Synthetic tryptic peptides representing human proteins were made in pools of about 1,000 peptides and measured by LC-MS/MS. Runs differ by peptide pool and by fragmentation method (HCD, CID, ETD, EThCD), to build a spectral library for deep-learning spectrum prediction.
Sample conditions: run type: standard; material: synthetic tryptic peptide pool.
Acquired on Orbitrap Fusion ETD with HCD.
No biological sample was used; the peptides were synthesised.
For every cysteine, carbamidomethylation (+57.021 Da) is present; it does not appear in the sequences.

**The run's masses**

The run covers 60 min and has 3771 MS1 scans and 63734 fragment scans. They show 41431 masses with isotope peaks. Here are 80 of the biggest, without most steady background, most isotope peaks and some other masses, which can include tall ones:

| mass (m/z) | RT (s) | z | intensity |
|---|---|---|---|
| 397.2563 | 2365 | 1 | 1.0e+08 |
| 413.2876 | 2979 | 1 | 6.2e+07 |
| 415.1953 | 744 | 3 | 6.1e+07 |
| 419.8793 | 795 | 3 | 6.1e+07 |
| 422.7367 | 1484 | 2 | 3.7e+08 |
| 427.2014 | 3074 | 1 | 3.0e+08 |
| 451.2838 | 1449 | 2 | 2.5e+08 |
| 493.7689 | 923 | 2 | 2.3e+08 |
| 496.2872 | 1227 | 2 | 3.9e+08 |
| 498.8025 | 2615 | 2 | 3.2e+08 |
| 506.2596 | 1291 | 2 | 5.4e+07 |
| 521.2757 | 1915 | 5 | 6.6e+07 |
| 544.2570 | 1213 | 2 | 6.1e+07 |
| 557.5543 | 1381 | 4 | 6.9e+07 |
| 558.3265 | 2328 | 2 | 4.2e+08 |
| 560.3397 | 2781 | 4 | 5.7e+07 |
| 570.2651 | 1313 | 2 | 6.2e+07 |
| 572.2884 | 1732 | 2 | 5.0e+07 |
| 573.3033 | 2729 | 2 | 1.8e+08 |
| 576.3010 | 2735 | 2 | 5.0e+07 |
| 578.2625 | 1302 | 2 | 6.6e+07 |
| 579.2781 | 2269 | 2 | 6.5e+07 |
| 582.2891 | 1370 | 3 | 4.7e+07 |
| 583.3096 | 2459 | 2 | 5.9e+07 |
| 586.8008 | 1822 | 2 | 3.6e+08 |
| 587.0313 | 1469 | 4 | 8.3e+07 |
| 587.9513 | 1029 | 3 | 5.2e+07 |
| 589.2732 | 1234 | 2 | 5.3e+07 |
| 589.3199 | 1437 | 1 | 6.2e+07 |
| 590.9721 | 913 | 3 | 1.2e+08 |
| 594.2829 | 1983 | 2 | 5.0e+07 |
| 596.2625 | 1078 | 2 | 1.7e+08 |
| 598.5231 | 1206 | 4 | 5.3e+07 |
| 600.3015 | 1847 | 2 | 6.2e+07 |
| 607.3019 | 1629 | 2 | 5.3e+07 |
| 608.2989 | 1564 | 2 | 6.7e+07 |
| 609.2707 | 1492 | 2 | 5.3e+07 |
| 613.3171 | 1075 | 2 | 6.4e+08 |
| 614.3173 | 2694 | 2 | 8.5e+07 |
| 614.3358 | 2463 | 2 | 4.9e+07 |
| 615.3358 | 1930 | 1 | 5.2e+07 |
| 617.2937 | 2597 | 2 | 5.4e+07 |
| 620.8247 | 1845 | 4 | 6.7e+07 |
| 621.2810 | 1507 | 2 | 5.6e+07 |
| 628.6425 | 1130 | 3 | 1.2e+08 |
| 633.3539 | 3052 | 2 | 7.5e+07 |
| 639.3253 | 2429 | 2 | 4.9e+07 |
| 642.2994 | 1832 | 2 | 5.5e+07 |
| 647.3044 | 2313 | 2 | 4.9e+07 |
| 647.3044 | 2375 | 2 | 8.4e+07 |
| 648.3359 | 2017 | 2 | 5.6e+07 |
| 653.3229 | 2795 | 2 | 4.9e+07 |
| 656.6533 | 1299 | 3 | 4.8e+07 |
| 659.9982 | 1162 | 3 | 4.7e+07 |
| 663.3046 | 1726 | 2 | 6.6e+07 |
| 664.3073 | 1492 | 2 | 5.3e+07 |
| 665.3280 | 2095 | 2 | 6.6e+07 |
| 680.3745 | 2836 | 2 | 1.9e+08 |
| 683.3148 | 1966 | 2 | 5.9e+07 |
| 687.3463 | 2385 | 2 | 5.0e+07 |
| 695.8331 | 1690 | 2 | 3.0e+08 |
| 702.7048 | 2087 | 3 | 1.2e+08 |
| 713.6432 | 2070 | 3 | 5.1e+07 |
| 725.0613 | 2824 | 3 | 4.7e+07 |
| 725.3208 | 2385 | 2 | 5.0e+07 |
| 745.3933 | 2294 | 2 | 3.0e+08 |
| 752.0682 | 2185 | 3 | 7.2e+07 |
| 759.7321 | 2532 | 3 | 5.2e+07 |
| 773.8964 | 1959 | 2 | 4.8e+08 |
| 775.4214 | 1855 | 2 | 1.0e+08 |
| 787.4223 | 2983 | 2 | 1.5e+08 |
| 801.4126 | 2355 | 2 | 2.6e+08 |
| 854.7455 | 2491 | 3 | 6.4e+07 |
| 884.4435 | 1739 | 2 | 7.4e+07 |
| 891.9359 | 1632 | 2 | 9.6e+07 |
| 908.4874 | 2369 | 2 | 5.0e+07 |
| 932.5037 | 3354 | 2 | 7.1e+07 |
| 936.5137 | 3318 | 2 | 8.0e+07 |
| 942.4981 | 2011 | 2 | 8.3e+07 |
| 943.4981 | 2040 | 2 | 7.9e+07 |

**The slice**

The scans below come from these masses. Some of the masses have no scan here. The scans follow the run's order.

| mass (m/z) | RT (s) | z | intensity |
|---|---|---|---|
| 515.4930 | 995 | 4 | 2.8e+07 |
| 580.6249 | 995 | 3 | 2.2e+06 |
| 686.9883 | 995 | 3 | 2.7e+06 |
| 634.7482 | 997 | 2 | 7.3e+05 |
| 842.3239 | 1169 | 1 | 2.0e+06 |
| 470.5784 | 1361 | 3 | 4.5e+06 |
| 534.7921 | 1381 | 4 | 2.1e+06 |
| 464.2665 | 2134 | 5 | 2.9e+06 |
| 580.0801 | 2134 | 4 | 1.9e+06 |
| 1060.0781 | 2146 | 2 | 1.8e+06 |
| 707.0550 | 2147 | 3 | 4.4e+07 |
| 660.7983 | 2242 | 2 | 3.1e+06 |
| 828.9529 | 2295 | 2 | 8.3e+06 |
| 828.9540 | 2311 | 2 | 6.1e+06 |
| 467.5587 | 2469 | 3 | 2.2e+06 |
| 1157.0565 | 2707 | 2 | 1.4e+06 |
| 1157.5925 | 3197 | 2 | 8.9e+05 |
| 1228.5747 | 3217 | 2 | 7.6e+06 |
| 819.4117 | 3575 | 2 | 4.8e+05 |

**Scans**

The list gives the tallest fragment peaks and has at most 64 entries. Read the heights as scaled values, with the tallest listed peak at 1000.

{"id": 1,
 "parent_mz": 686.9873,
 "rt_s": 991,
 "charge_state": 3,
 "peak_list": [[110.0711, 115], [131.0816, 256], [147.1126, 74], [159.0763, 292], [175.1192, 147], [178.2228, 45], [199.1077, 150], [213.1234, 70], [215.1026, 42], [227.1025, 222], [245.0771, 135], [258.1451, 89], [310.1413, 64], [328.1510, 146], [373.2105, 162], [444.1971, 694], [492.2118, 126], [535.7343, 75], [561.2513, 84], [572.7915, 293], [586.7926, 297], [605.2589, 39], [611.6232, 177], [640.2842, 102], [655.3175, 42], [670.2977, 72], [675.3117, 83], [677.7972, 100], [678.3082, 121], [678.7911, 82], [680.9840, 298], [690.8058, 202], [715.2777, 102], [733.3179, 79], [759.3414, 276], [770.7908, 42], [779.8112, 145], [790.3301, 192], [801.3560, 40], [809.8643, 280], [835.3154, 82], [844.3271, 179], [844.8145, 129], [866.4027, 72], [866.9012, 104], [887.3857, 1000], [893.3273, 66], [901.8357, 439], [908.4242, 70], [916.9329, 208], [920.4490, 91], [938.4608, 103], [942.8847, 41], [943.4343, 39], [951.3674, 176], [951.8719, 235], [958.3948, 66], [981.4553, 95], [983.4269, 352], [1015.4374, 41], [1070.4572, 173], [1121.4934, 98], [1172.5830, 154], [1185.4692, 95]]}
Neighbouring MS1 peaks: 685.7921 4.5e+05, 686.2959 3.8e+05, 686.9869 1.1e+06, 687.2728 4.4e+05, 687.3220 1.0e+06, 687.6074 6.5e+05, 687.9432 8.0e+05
Likeliest peptide: PETLTHTASPHPGGAEEGDR
Confidence in the match: 0.99
Fragment assignments: 887.3857 = y9, 444.1971 = y9²⁺, 680.9840 = parent-H2O³⁺, 586.7926 = b11²⁺, 159.0763 = int AS, 809.8643 = y16²⁺, 759.3414 = y15²⁺, 131.0816 = int AS-CO, 227.1025 = b2, 916.9329 = y18²⁺, 690.8058 = y14²⁺, 790.3301 = y8, 611.6232 = y18³⁺, 1172.5830 = b11, 199.1077 = a2, 175.1192 = y1, 328.1510 = b3, 110.0711 = immonium H, 866.9012 = y17²⁺+i, 938.4608 = b9, 640.2842 = y13²⁺, 1121.4934 = y11, 981.4553 = y19²⁺, 920.4490 = b9-H2O, 561.2513 = y11²⁺, 733.3179 = y7, 866.4027 = y17²⁺, 908.4242 = y18-NH3²⁺, 310.1413 = b3-H2O, 801.3560 = y16-NH3²⁺, 605.2589 = y5

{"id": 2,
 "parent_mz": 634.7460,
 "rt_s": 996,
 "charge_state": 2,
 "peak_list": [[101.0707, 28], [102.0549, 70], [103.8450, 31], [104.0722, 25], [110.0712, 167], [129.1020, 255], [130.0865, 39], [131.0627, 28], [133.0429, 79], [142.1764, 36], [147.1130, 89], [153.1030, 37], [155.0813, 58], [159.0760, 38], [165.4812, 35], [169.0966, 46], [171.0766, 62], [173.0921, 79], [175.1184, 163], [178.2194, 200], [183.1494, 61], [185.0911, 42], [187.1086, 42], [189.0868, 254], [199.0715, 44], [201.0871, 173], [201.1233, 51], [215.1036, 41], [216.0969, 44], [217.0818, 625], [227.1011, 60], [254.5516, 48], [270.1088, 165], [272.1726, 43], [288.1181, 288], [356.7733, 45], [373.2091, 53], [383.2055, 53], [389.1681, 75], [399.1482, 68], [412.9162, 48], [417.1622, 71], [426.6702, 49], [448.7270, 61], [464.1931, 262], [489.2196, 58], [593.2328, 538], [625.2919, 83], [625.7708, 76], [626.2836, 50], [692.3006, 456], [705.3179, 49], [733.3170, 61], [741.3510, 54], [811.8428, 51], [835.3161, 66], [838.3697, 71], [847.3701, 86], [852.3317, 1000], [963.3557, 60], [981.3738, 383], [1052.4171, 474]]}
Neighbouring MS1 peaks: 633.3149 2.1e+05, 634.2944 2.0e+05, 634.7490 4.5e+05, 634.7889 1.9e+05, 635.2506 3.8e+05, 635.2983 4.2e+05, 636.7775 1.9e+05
Likeliest peptide: TDAECVECER
Confidence in the match: 0.99
Fragment assignments: 852.3317 = y6, 217.0818 = b2, 593.2328 = y4, 1052.4171 = y8, 692.3006 = y5, 981.3738 = y7, 288.1181 = b3, 464.1931 = y3, 189.0868 = a2, 201.0871 = int AE, 270.1088 = b3-H2O, 175.1184 = y1, 173.0921 = int AE-CO, 133.0429 = immonium C(cam), 389.1681 = a4, 417.1622 = b4, 102.0549 = immonium E, 399.1482 = b4-H2O, 963.3557 = y7-H2O, 426.6702 = y6²⁺, 199.0715 = b2-H2O

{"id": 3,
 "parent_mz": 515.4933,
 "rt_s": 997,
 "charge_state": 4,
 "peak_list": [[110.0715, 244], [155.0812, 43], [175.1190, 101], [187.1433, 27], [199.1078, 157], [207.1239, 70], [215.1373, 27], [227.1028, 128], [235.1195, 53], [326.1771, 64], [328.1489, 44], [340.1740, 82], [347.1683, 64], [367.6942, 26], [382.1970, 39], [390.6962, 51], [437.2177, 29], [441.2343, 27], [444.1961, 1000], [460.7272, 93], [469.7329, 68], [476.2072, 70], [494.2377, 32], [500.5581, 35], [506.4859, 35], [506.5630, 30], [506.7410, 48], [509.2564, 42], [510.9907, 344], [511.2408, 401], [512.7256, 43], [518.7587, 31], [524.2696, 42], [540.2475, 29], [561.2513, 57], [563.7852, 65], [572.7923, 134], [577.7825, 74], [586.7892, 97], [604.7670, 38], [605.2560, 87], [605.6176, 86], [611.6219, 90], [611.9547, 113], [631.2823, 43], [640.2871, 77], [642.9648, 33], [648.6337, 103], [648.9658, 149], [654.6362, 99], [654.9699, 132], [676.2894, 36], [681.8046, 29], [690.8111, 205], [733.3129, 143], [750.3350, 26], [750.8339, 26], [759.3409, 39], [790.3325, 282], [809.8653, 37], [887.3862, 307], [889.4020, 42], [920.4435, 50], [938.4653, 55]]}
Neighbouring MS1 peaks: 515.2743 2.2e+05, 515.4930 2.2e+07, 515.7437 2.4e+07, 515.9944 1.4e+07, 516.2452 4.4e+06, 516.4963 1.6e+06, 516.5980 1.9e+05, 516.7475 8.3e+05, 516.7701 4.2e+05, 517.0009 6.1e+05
Same neutral mass as scan 1, in a different charge state and at about the same time. The peaks in common include that scan's y9, y9²⁺, y11²⁺, y13²⁺, y14²⁺, y15²⁺, y16²⁺ and y18³⁺.
Likeliest peptide: PETLTHTASPHPGGAEEGDR
Confidence in the match: 0.99
Fragment assignments: 444.1961 = y9²⁺, 511.2408 = parent-NH3⁴⁺, 510.9907 = parent-H2O⁴⁺, 887.3862 = y9, 790.3325 = y8, 110.0715 = immonium H, 690.8111 = y14²⁺, 199.1078 = a2, 733.3129 = y7, 654.9699 = y19³⁺+i, 227.1028 = b2, 611.9547 = y18³⁺+i, 175.1190 = y1, 654.6362 = y19³⁺, 586.7892 = b11²⁺, 460.7272 = b9-H2O²⁺, 611.6219 = y18³⁺, 605.2560 = y5, 340.1740 = b6²⁺, 640.2871 = y13²⁺, 577.7825 = b11-H2O²⁺, 207.1239 = int PH-CO, 476.2072 = y4, 469.7329 = b9²⁺, 347.1683 = y3, 561.2513 = y11²⁺, 938.4653 = b9, 235.1195 = int PH, 390.6962 = b7²⁺, 920.4435 = b9-H2O, 328.1489 = b3, 512.7256 = y10²⁺, 631.2823 = y13-H2O²⁺, 155.0812 = int PG, 524.2696 = b5-H2O, 509.2564 = b10-H2O²⁺, 759.3409 = y15²⁺, 604.7670 = y12²⁺, 809.8653 = y16²⁺, 676.2894 = y6, 506.5630 = y15³⁺, 681.8046 = y14-H2O²⁺, 540.2475 = y16³⁺, 187.1433 = int TL-CO, 215.1373 = int TL, 441.2343 = b4, 750.8339 = y15-NH3²⁺, 750.3350 = y15-H2O²⁺

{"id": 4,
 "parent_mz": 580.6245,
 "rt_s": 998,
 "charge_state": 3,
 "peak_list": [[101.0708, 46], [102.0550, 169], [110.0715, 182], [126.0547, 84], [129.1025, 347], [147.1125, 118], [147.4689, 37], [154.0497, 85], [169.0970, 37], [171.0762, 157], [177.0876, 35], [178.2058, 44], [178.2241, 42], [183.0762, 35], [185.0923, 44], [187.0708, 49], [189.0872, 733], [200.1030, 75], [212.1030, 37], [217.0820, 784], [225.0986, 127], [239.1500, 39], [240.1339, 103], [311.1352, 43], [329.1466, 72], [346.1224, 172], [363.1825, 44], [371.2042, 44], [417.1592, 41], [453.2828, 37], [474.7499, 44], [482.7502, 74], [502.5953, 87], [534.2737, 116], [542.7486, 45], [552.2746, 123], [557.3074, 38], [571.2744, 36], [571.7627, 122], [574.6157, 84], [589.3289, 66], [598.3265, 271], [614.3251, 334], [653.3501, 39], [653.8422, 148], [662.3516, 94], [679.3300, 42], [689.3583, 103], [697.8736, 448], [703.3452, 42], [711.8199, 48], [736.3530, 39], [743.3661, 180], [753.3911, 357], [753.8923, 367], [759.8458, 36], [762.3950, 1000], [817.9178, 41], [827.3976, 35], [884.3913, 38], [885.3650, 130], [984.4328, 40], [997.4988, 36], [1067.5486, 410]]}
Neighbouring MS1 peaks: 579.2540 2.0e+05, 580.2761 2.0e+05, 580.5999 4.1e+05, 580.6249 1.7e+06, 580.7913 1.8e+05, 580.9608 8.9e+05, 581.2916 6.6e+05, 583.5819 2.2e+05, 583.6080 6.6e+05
Likeliest peptide: SEEAQKPNLEGSVSHK
Confidence in the match: 0.99
Fragment assignments: 762.3950 = y14²⁺, 217.0820 = b2, 189.0872 = a2, 697.8736 = y13²⁺, 1067.5486 = y10, 753.8923 = y14-NH3²⁺, 753.3911 = y14-H2O²⁺, 129.1025 = y1-H2O, 614.3251 = y6, 598.3265 = y11²⁺, 110.0715 = immonium H, 743.3661 = y7, 346.1224 = b3, 102.0550 = immonium E, 653.8422 = y12-NH3²⁺, 225.0986 = int SH, 147.1125 = y1, 534.2737 = y10²⁺, 689.3583 = y13-NH3²⁺, 662.3516 = y12²⁺, 574.6157 = parent-H2O³⁺, 200.1030 = int AQ, 329.1466 = int EAQ, 589.3289 = y11-H2O²⁺, 187.0708 = int EG, 101.0708 = immonium Q, 371.2042 = y3, 363.1825 = y7-H2O²⁺, 311.1352 = int EAQ-H2O, 417.1592 = b4, 817.9178 = y15-H2O²⁺, 653.3501 = y12-H2O²⁺, 557.3074 = y5, 212.1030 = int PN, 453.2828 = int KPNL, 997.4988 = b9

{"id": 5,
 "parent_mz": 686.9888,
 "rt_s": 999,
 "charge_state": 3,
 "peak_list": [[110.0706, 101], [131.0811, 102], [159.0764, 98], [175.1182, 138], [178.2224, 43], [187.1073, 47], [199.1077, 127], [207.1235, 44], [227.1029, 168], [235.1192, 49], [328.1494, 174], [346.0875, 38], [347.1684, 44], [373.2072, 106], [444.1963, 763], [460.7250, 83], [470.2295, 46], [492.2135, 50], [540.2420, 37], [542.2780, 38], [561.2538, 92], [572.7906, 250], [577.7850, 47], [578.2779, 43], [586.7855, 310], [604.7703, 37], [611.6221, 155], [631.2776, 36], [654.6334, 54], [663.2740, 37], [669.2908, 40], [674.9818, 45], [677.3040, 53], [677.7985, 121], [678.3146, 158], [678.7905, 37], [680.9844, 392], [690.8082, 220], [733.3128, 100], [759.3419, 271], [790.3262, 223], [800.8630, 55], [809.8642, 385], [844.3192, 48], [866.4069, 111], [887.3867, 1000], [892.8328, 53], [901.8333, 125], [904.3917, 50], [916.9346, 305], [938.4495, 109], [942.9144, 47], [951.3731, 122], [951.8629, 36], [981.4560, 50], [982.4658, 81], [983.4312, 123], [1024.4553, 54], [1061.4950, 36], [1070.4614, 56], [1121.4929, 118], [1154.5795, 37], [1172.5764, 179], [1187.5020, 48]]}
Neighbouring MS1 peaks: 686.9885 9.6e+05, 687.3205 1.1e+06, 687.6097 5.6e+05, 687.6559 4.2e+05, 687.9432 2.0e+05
Same neutral mass as scan 3, at another charge and at about the same time. Shared peaks include that scan's y9²⁺, y11²⁺, y12²⁺, y14²⁺, y15²⁺, y16²⁺, y18³⁺ and y19³⁺.
Likeliest peptide: PETLTHTASPHPGGAEEGDR
Confidence in the match: 0.99
Fragment assignments: 887.3867 = y9, 444.1963 = y9²⁺, 680.9844 = parent-H2O³⁺, 809.8642 = y16²⁺, 586.7855 = b11²⁺, 916.9346 = y18²⁺, 759.3419 = y15²⁺, 790.3262 = y8, 690.8082 = y14²⁺, 1172.5764 = b11, 328.1494 = b3, 227.1029 = b2, 611.6221 = y18³⁺, 175.1182 = y1, 199.1077 = a2, 1121.4929 = y11, 866.4069 = y17²⁺, 938.4495 = b9, 131.0811 = int AS-CO, 110.0706 = immonium H, 733.3128 = y7, 159.0764 = int AS, 561.2538 = y11²⁺, 460.7250 = b9-H2O²⁺, 800.8630 = y16-H2O²⁺, 654.6334 = y19³⁺, 1024.4553 = y10, 981.4560 = y19²⁺, 235.1192 = int PH, 942.9144 = b19²⁺, 577.7850 = b11-H2O²⁺, 347.1684 = y3, 207.1235 = int PH-CO, 578.2779 = b11-H2O²⁺+i, 542.2780 = b5, 604.7703 = y12²⁺, 1154.5795 = b11-H2O, 631.2776 = y13-H2O²⁺

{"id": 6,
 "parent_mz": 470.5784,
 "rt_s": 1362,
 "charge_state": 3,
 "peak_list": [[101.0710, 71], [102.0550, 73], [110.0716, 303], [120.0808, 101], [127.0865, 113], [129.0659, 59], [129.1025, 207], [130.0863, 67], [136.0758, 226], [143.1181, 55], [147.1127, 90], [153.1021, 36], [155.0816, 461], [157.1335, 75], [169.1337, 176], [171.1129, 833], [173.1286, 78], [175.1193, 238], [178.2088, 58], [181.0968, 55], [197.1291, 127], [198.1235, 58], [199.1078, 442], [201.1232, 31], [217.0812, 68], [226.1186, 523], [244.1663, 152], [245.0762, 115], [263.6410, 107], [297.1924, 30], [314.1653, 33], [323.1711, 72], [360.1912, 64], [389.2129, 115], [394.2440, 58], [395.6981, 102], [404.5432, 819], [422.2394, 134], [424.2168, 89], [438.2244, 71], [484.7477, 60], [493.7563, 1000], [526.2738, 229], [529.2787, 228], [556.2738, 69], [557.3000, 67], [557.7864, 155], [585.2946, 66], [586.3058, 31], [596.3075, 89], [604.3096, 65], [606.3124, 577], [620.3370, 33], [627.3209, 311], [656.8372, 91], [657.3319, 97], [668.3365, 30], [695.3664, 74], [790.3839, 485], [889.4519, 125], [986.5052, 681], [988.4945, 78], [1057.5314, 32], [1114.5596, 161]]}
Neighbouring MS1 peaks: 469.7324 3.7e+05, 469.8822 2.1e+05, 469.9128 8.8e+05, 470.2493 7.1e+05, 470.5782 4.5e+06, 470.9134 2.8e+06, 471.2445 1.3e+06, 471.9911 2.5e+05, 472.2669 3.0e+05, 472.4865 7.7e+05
Likeliest peptide: PTPGAPVYTHVDR
Confidence in the match: 0.99
Fragment assignments: 493.7563 = y8²⁺, 171.1129 = a2, 404.5432 = y11³⁺, 986.5052 = y8, 606.3124 = y11²⁺, 226.1186 = int PGA, 790.3839 = y6, 155.0816 = int PG, 199.1078 = b2, 627.3209 = y5, 110.0716 = immonium H, 175.1193 = y1, 526.2738 = y4, 529.2787 = y9²⁺, 136.0758 = immonium Y, 169.1337 = int PV-CO, 1114.5596 = y10, 557.7864 = y10²⁺, 422.2394 = int PGAPV, 197.1291 = int PV, 889.4519 = y7, 389.2129 = y3, 127.0865 = int PG-CO, 263.6410 = y4²⁺, 395.6981 = y6²⁺, 657.3319 = y12²⁺+i, 656.8372 = y12²⁺, 424.2168 = b5, 323.1711 = int PGAP, 101.0710 = int GA-CO, 438.2244 = y12³⁺, 585.2946 = int PGAPVY, 360.1912 = int PVY, 484.7477 = y8-H2O²⁺, 129.0659 = int GA, 181.0968 = b2-H2O, 620.3370 = b7, 314.1653 = y5²⁺, 1057.5314 = y9, 586.3058 = int PGAPVY+i

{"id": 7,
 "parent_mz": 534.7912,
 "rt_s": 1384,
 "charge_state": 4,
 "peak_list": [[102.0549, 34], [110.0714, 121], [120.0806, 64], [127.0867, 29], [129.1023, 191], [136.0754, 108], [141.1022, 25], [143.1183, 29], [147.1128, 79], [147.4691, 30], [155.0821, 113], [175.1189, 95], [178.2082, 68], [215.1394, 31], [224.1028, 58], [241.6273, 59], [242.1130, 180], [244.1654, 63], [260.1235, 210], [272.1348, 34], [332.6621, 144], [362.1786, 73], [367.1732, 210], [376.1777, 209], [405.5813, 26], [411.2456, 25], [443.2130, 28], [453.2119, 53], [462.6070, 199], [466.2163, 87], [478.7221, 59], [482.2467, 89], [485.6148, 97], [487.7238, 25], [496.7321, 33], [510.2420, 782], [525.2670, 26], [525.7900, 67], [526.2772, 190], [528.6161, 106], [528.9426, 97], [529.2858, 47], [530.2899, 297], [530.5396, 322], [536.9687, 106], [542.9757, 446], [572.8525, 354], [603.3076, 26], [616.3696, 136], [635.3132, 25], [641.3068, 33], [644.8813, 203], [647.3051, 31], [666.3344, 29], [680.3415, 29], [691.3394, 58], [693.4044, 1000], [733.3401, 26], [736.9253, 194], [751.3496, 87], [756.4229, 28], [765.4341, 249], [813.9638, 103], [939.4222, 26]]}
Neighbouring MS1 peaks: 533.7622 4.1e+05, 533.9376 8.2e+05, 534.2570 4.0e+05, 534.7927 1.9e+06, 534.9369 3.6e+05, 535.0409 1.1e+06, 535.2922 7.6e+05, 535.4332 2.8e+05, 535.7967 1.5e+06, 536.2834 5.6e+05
Likeliest peptide: RDTHPGSPGSPGPALRPLPAR
Confidence in the match: 0.99
Fragment assignments: 693.4044 = y14²⁺, 510.2420 = b4, 542.9757 = y17³⁺, 572.8525 = y11²⁺, 530.5396 = parent-NH3⁴⁺, 530.2899 = parent-H2O⁴⁺, 765.4341 = y16²⁺, 367.1732 = b7-H2O²⁺, 376.1777 = b7²⁺, 644.8813 = y13²⁺, 462.6070 = y14³⁺, 736.9253 = y15²⁺, 242.1130 = int PGS, 332.6621 = b6²⁺, 616.3696 = y12²⁺, 110.0714 = immonium H, 155.0821 = int PG, 528.6161 = b16³⁺, 813.9638 = y17²⁺, 528.9426 = b16³⁺+i, 175.1189 = y1, 482.2467 = a4, 751.3496 = b7, 224.1028 = int PGS-H2O, 453.2119 = b9²⁺, 529.2858 = b16³⁺+2i, 272.1348 = b2, 496.7321 = b10²⁺, 127.0867 = int PG-CO, 756.4229 = y16-H2O²⁺, 733.3401 = b7-H2O, 487.7238 = b10-H2O²⁺, 411.2456 = y12³⁺

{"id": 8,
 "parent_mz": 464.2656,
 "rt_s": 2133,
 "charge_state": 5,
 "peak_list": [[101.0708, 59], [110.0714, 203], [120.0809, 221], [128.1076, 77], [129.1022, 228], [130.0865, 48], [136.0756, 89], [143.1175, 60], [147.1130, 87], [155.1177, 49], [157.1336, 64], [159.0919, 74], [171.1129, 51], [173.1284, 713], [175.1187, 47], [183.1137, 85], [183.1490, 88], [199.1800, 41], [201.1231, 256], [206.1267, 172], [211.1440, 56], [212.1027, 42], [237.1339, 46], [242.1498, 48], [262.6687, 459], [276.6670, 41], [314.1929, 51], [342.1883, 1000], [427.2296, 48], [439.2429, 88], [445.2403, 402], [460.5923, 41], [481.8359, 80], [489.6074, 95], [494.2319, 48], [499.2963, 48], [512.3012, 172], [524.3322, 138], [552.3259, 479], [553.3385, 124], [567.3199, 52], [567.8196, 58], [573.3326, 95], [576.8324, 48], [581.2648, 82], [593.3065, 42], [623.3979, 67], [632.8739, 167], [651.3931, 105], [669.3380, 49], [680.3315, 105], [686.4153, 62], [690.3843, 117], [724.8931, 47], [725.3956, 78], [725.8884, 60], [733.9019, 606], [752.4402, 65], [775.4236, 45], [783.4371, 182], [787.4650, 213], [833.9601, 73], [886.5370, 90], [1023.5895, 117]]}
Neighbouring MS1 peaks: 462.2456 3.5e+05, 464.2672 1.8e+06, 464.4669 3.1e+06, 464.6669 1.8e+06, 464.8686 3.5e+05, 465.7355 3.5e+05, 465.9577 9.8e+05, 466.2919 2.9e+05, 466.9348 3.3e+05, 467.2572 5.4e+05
Likeliest peptide: ARNPLVTVSDLQHVTLKPNSK
Confidence in the match: 0.99
Fragment assignments: 342.1883 = b3, 173.1284 = int VT-CO, 733.9019 = y13²⁺, 552.3259 = b5, 445.2403 = y4, 201.1231 = int VT, 129.1022 = y1-H2O, 787.4650 = y7, 110.0714 = immonium H, 783.4371 = y14²⁺, 512.3012 = y9²⁺, 632.8739 = y11²⁺, 524.3322 = a5, 553.3385 = b5+i, 1023.5895 = y9, 690.3843 = y12²⁺, 651.3931 = b6, 573.3326 = y5, 489.6074 = y13³⁺, 886.5370 = y8, 183.1490 = int PL-CO, 439.2429 = b4, 147.1130 = y1, 183.1137 = int VT-H2O, 725.3956 = y13-NH3²⁺, 833.9601 = y15²⁺, 623.3979 = a6, 752.4402 = b7, 686.4153 = y6, 725.8884 = y13-NH3²⁺+i, 101.0708 = immonium Q, 567.8196 = y10-NH3²⁺, 211.1440 = int PL, 567.3199 = y10-H2O²⁺, 314.1929 = a3, 130.0865 = y1-NH3, 494.2319 = int DLQH, 242.1498 = int LQ, 427.2296 = y4-H2O, 724.8931 = y13-H2O²⁺, 237.1339 = int HV, 212.1027 = int NP, 460.5923 = y12³⁺, 276.6670 = b5²⁺

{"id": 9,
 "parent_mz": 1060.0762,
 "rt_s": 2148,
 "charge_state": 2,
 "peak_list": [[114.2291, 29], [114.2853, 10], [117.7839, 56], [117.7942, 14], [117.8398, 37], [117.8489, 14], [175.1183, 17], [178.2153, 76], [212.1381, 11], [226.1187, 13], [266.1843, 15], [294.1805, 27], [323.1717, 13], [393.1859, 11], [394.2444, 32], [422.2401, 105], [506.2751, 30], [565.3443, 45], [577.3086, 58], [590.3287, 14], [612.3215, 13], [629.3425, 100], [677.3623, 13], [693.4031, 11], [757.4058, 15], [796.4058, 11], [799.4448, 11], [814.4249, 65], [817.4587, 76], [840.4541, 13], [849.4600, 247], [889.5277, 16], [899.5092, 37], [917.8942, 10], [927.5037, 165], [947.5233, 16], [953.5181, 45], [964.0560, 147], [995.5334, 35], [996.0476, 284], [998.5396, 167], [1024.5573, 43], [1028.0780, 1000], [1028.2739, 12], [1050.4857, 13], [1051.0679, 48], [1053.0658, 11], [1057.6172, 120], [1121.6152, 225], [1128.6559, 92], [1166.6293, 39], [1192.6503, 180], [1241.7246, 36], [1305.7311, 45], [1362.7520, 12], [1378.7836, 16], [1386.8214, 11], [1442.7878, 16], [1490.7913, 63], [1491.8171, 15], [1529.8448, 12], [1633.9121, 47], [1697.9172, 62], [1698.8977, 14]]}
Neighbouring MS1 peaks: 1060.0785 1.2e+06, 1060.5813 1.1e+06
Likeliest peptide: AGPPVPASHIAPAPVQPPM[Oxidation]IR
Confidence in the match: 0.99
Fragment assignments: 1028.0780 = parent-CH4SO²⁺, 996.0476 = y19²⁺, 849.4600 = y16²⁺, 1121.6152 = y10, 1192.6503 = y11, 998.5396 = b11, 927.5037 = b10, 964.0560 = y19-CH4SO²⁺, 1057.6172 = y10-CH4SO, 422.2401 = b5, 629.3425 = y5, 1128.6559 = y11-CH4SO, 817.4587 = y16-CH4SO²⁺, 814.4249 = b9, 1697.9172 = y16, 577.3086 = int PASHIA, 1051.0679 = parent-H2O²⁺, 1633.9121 = y16-CH4SO, 953.5181 = y8, 565.3443 = y5-CH4SO, 1305.7311 = y12, 1024.5573 = y9, 1166.6293 = b13, 899.5092 = a10, 1241.7246 = y12-CH4SO, 394.2444 = a5, 506.2751 = int PASHI, 294.1805 = int PPV, 175.1183 = y1, 1442.7878 = y13, 947.5233 = y18²⁺, 1378.7836 = y13-CH4SO, 889.5277 = y8-CH4SO, 757.4058 = y6, 590.3287 = b7, 1698.8977 = y16+i, 323.1717 = b4, 226.1187 = b3, 612.3215 = y5-NH3, 840.4541 = y16-H2O²⁺, 677.3623 = b8, 1362.7520 = b15, 796.4058 = b9-H2O, 393.1859 = int PASH, 693.4031 = y6-CH4SO

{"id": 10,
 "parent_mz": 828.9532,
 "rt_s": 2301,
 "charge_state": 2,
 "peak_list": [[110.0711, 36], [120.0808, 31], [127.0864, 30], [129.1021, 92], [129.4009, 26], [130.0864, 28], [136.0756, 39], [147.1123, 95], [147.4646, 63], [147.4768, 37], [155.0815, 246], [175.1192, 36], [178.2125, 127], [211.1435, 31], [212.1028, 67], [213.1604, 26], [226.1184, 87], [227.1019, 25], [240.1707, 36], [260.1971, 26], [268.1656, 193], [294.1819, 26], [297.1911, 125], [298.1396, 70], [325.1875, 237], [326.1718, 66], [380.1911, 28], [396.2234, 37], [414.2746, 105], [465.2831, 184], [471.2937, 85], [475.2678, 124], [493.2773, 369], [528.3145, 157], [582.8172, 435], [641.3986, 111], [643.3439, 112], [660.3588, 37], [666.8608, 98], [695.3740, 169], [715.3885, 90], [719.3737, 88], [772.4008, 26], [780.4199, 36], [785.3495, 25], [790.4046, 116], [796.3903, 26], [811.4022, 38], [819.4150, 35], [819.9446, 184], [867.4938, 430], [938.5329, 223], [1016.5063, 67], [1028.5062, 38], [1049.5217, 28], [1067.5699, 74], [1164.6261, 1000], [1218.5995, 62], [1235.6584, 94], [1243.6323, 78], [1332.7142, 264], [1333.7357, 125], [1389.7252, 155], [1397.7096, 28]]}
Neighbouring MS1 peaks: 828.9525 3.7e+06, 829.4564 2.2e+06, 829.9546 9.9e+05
Likeliest peptide: GLGPPAPEAPELGGPGLK
Confidence in the match: 0.99
Fragment assignments: 1164.6261 = y12, 582.8172 = y12²⁺, 867.4938 = y9, 493.2773 = b6, 1332.7142 = y14, 155.0815 = int GP, 325.1875 = b4, 938.5329 = y10, 268.1656 = int LGP, 819.9446 = parent-H2O²⁺, 465.2831 = a6, 528.3145 = y6, 1333.7357 = y14+i, 297.1911 = a4, 475.2678 = b6-H2O, 790.4046 = b9, 641.3986 = y7, 414.2746 = y4, 666.8608 = y14²⁺, 147.1123 = y1, 1235.6584 = y13, 129.1021 = y1-H2O, 715.3885 = y15²⁺, 719.3737 = b8, 471.2937 = y5, 1243.6323 = b14, 1067.5699 = y11, 298.1396 = int APE, 212.1028 = int GGP, 1016.5063 = b11, 127.0864 = int GP-CO, 1397.7096 = b16, 130.0864 = y1-NH3, 260.1971 = y2, 772.4008 = b9-H2O, 227.1019 = int PE

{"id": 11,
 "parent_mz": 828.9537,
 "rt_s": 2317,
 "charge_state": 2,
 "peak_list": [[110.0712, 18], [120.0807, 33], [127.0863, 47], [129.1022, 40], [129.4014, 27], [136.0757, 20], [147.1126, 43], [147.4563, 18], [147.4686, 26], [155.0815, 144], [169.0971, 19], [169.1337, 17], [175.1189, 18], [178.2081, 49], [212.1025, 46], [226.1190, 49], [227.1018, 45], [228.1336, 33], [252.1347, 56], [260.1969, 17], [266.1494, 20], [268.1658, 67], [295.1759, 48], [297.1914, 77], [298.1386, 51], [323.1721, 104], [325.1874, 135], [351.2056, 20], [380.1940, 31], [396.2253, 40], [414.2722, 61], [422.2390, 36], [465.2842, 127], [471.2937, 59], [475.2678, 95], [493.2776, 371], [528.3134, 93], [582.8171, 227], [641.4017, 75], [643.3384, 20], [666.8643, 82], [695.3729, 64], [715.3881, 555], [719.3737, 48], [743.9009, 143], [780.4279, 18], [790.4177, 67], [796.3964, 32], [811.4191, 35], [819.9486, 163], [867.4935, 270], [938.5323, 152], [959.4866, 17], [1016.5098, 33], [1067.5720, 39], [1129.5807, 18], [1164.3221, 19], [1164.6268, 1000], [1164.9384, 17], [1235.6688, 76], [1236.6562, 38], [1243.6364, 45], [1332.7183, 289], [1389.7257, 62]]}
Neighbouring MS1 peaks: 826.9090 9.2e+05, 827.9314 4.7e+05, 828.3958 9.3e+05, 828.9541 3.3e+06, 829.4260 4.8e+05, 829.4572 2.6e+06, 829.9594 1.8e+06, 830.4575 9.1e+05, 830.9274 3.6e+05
Same precursor as scan 10 and at about the same time. The peaks in common include that scan's y10, y11, y12, y12²⁺, y13, y14, y14²⁺ and y15²⁺.
Likeliest peptide: GLGPPAPEAPELGGPGLK
Confidence in the match: 0.99
Fragment assignments: 1164.6268 = y12, 715.3881 = y15²⁺, 493.2776 = b6, 1332.7183 = y14, 867.4935 = y9, 582.8171 = y12²⁺, 819.9486 = parent-H2O²⁺, 938.5323 = y10, 155.0815 = int GP, 743.9009 = y16²⁺, 325.1874 = b4, 465.2842 = a6, 323.1721 = int GPPA, 475.2678 = b6-H2O, 528.3134 = y6, 666.8643 = y14²⁺, 297.1914 = a4, 1235.6688 = y13, 641.4017 = y7, 268.1658 = int LGP, 790.4177 = b9, 414.2722 = y4, 471.2937 = y5, 252.1347 = int GPP, 298.1386 = int APE, 719.3737 = b8, 127.0863 = int GP-CO, 212.1025 = int GGP, 227.1018 = int PE, 1243.6364 = b14, 147.1126 = y1, 129.1022 = y1-H2O, 1067.5720 = y11, 1236.6562 = y13+i, 422.2390 = b5, 228.1336 = b3, 1016.5098 = b11, 266.1494 = int PPA, 169.0971 = int PA, 1129.5807 = b12, 260.1969 = y2

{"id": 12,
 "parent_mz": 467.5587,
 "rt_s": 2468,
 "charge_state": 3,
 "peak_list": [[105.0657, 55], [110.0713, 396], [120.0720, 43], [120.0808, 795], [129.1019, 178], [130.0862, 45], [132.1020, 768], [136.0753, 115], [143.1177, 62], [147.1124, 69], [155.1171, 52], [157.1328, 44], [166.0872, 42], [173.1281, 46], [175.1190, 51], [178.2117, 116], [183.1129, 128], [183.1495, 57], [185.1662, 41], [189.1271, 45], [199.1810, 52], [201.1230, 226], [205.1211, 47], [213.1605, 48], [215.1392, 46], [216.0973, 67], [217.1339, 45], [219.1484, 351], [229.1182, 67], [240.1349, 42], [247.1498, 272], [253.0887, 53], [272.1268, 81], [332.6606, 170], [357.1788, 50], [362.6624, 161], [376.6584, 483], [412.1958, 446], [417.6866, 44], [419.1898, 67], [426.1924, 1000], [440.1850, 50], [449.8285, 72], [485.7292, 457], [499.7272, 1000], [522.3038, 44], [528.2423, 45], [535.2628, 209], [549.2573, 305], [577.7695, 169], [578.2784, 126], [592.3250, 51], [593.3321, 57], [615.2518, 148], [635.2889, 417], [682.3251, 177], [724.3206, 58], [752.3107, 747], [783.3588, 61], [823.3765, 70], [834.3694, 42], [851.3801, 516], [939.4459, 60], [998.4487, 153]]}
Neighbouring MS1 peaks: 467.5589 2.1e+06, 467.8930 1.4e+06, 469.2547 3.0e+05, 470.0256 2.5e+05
Likeliest peptide: SQDHFHVFVGDL
Confidence in the match: 0.99
Fragment assignments: 426.1924 = b7²⁺, 499.7272 = b8²⁺, 120.0808 = immonium F, 132.1020 = y1, 752.3107 = b6, 851.3801 = b7, 376.6584 = b6²⁺, 635.2889 = b11²⁺, 110.0713 = immonium H, 549.2573 = b9²⁺, 577.7695 = b10²⁺, 998.4487 = b8, 615.2518 = b5, 578.2784 = b10²⁺+i, 272.1268 = int VGD, 823.3765 = a7, 216.0973 = b2, 229.1182 = y2-H2O, 419.1898 = int FVGD, 724.3206 = a6, 253.0887 = int DH

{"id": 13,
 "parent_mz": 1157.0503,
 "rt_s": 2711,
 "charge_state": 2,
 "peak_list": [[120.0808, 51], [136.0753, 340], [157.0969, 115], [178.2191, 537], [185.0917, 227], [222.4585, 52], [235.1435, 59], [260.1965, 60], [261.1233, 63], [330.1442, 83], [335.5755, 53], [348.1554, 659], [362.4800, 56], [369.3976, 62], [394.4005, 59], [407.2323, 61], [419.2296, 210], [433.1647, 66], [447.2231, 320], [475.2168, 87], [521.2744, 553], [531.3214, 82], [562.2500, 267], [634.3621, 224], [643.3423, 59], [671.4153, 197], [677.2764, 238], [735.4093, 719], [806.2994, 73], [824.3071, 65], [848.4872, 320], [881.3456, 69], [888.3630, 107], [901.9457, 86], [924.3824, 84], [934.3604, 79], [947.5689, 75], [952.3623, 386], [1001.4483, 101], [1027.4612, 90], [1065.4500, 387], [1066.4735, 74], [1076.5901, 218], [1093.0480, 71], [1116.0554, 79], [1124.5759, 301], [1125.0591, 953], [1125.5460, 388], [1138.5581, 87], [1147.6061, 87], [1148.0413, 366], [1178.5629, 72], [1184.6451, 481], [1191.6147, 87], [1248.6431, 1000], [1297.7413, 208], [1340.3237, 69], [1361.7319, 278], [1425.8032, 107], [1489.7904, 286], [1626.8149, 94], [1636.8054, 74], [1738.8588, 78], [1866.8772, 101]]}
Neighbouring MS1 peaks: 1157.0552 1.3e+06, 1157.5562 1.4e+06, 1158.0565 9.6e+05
Likeliest peptide: SPYVDDM[Oxidation]GAIGDEVITLNM[Oxidation]IK
Confidence in the match: 0.99
Fragment assignments: 1248.6431 = y11, 1125.0591 = parent-CH4SO²⁺, 735.4093 = y6, 348.1554 = b3, 521.2744 = y4, 1184.6451 = y11-CH4SO, 1125.5460 = parent-CH4SO²⁺+i, 1065.4500 = b10, 952.3623 = b9, 1148.0413 = parent-H2O²⁺, 136.0753 = immonium Y, 848.4872 = y7, 447.2231 = b4, 1489.7904 = y14, 1361.7319 = y12, 562.2500 = b5, 677.2764 = b6, 185.0917 = b2, 634.3621 = y5, 1076.5901 = y9, 419.2296 = a4, 1297.7413 = y12-CH4SO, 671.4153 = y6-CH4SO, 157.0969 = a2, 888.3630 = b9-CH4SO, 1425.8032 = y14-CH4SO, 1001.4483 = b10-CH4SO, 1866.8772 = y17, 1191.6147 = y10, 475.2168 = int PYVD, 924.3824 = a9, 330.1442 = b3-H2O, 934.3604 = b9-H2O, 947.5689 = y8, 1636.8054 = y15, 806.2994 = b7-H2O, 881.3456 = b8, 824.3071 = b7, 261.1233 = int PY, 407.2323 = y3, 260.1965 = y2

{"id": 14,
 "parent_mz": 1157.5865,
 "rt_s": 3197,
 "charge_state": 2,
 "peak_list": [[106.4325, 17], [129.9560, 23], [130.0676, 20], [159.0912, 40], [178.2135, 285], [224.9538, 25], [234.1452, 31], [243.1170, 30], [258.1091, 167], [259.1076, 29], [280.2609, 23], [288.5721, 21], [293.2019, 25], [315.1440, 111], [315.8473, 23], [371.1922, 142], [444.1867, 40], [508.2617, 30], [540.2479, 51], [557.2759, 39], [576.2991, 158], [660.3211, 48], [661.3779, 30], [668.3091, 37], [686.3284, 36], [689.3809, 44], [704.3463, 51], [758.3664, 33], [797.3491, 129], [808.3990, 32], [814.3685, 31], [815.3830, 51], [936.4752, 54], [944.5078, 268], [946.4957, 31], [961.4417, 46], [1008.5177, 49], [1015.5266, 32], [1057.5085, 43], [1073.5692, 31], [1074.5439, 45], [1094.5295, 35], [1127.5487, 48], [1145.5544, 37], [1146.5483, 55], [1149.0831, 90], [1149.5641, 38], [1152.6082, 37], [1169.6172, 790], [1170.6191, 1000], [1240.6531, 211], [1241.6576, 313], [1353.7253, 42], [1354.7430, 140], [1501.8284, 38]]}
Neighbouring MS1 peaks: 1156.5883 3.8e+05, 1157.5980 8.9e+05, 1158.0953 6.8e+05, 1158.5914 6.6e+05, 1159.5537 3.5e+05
Likeliest peptide: QEIWQEFLAPGAPSAINLDSK
Confidence in the match: 0.99
Fragment assignments: 1170.6191 = y12+i, 1169.6172 = y12, 1241.6576 = y13+i, 944.5078 = y9, 1240.6531 = y13, 258.1091 = b2, 576.2991 = y5, 371.1922 = b3, 797.3491 = b6-NH3, 315.1440 = int WQ, 1149.0831 = parent-NH3²⁺, 540.2479 = b4-NH3, 1127.5487 = b9-H2O, 961.4417 = b7, 1074.5439 = b8, 689.3809 = y6, 1057.5085 = b8-NH3, 1353.7253 = y14, 444.1867 = int WQE, 159.0912 = immonium W, 557.2759 = b4, 1152.6082 = y12-NH3, 668.3091 = b5-NH3, 1145.5544 = b9, 1015.5266 = y10, 814.3685 = b6, 234.1452 = y2, 259.1076 = b2+i

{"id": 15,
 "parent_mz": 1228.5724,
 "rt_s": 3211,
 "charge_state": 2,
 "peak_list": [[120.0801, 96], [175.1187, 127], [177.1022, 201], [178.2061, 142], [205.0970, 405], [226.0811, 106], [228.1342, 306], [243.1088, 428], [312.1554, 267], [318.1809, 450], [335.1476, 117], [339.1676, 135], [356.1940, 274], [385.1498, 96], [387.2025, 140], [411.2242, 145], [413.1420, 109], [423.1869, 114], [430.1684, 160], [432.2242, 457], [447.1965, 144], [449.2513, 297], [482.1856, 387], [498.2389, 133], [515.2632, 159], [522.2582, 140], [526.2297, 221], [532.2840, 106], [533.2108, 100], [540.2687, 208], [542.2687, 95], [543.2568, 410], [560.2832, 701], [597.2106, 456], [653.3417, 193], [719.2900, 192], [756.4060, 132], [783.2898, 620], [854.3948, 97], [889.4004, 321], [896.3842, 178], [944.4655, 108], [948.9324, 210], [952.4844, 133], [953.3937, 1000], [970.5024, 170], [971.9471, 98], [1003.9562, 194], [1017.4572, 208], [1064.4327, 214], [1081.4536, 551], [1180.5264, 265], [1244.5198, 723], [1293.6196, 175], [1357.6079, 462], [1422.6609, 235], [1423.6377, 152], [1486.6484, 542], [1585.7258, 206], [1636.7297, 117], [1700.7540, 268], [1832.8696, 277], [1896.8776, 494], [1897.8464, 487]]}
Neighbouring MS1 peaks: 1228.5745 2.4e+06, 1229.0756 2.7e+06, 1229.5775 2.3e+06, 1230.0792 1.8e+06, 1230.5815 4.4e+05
Likeliest peptide: GFLNQPVDVELYQGLWDM[Oxidation]CR
Confidence in the match: 0.99
Fragment assignments: 953.3937 = y7, 1244.5198 = y9, 560.2832 = b5, 783.2898 = y5, 1081.4536 = y8, 1486.6484 = y11, 1896.8776 = y15, 1357.6079 = y10, 432.2242 = b4, 597.2106 = y4, 318.1809 = b3, 243.1088 = int NQ, 543.2568 = b5-NH3, 205.0970 = b2, 482.1856 = y3, 889.4004 = y7-CH4SO, 228.1342 = int LN, 1832.8696 = y15-CH4SO, 356.1940 = int LNQ, 1700.7540 = y13, 312.1554 = int PVD, 1180.5264 = y9-CH4SO, 1422.6609 = y11-CH4SO, 1064.4327 = y8-NH3, 948.9324 = y15²⁺, 540.2687 = int PVDVE, 1017.4572 = y8-CH4SO, 1585.7258 = y12, 177.1022 = a2, 1003.9562 = y16-H2O²⁺, 653.3417 = int PVDVEL, 719.2900 = y5-CH4SO, 896.3842 = y6, 1293.6196 = y10-CH4SO, 970.5024 = b9, 411.2242 = int PVDV, 952.4844 = b9-H2O, 756.4060 = b7, 175.1187 = y1, 1636.7297 = y13-CH4SO, 335.1476 = y2, 532.2840 = a5, 533.2108 = y4-CH4SO, 854.3948 = b8-NH3, 120.0801 = immonium F, 542.2687 = b5-H2O

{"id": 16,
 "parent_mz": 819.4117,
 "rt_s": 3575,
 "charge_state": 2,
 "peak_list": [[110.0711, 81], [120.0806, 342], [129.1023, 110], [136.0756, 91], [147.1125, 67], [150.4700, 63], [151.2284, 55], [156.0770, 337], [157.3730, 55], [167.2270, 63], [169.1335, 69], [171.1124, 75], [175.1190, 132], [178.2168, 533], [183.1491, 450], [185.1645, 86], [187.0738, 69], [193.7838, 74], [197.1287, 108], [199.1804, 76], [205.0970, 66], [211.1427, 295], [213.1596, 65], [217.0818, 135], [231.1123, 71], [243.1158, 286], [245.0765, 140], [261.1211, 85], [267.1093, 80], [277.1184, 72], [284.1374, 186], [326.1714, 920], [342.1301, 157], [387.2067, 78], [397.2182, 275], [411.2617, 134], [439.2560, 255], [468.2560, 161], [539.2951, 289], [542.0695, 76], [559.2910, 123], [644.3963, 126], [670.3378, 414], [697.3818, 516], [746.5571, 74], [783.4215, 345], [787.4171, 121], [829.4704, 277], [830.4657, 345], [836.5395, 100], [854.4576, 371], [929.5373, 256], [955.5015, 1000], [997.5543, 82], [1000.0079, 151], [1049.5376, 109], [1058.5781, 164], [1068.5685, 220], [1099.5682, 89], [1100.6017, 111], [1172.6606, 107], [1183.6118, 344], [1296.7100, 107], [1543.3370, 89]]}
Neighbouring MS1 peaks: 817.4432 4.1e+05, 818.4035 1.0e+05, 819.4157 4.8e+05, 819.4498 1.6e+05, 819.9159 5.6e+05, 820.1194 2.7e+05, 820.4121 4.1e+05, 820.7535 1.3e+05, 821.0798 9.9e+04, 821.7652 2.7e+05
Likeliest peptide: DEPLDITALMAAIQH
Confidence in the match: 0.99
Fragment assignments: 955.5015 = y9, 326.1714 = int PLD, 697.3818 = y13²⁺, 183.1491 = int PL-CO, 670.3378 = y6, 854.4576 = y8, 783.4215 = y7, 1183.6118 = y11, 156.0770 = y1, 211.1427 = int PL, 539.2951 = y5, 397.2182 = y3, 439.2560 = int PLDI, 1068.5685 = y10, 284.1374 = y2, 468.2560 = y4, 342.1301 = b3, 245.0765 = b2, 217.0818 = a2, 1296.7100 = y12, 110.0711 = immonium H, 267.1093 = y2-NH3, 387.2067 = int ALMA

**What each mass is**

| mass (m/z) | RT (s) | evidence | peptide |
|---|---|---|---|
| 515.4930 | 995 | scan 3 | PETLTHTASPHPGGAEEGDR |
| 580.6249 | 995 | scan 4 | SEEAQKPNLEGSVSHK |
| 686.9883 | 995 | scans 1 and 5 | PETLTHTASPHPGGAEEGDR |
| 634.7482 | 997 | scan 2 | TDAECVECER |
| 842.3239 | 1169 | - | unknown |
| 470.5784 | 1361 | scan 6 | PTPGAPVYTHVDR |
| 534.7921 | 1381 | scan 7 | RDTHPGSPGSPGPALRPLPAR |
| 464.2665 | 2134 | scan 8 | ARNPLVTVSDLQHVTLKPNSK |
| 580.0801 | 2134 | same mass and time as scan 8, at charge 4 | ARNPLVTVSDLQHVTLKPNSK |
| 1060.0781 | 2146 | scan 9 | AGPPVPASHIAPAPVQPPM[Oxidation]IR |
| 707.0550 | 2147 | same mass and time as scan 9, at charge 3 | AGPPVPASHIAPAPVQPPM[Oxidation]IR |
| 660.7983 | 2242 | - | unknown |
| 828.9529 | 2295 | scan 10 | GLGPPAPEAPELGGPGLK |
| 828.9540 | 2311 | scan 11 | GLGPPAPEAPELGGPGLK |
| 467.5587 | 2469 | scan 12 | SQDHFHVFVGDL |
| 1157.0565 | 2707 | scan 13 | SPYVDDM[Oxidation]GAIGDEVITLNM[Oxidation]IK |
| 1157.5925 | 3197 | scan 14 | QEIWQEFLAPGAPSAINLDSK |
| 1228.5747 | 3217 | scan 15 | GFLNQPVDVELYQGLWDM[Oxidation]CR |
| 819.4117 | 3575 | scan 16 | DEPLDITALMAAIQH |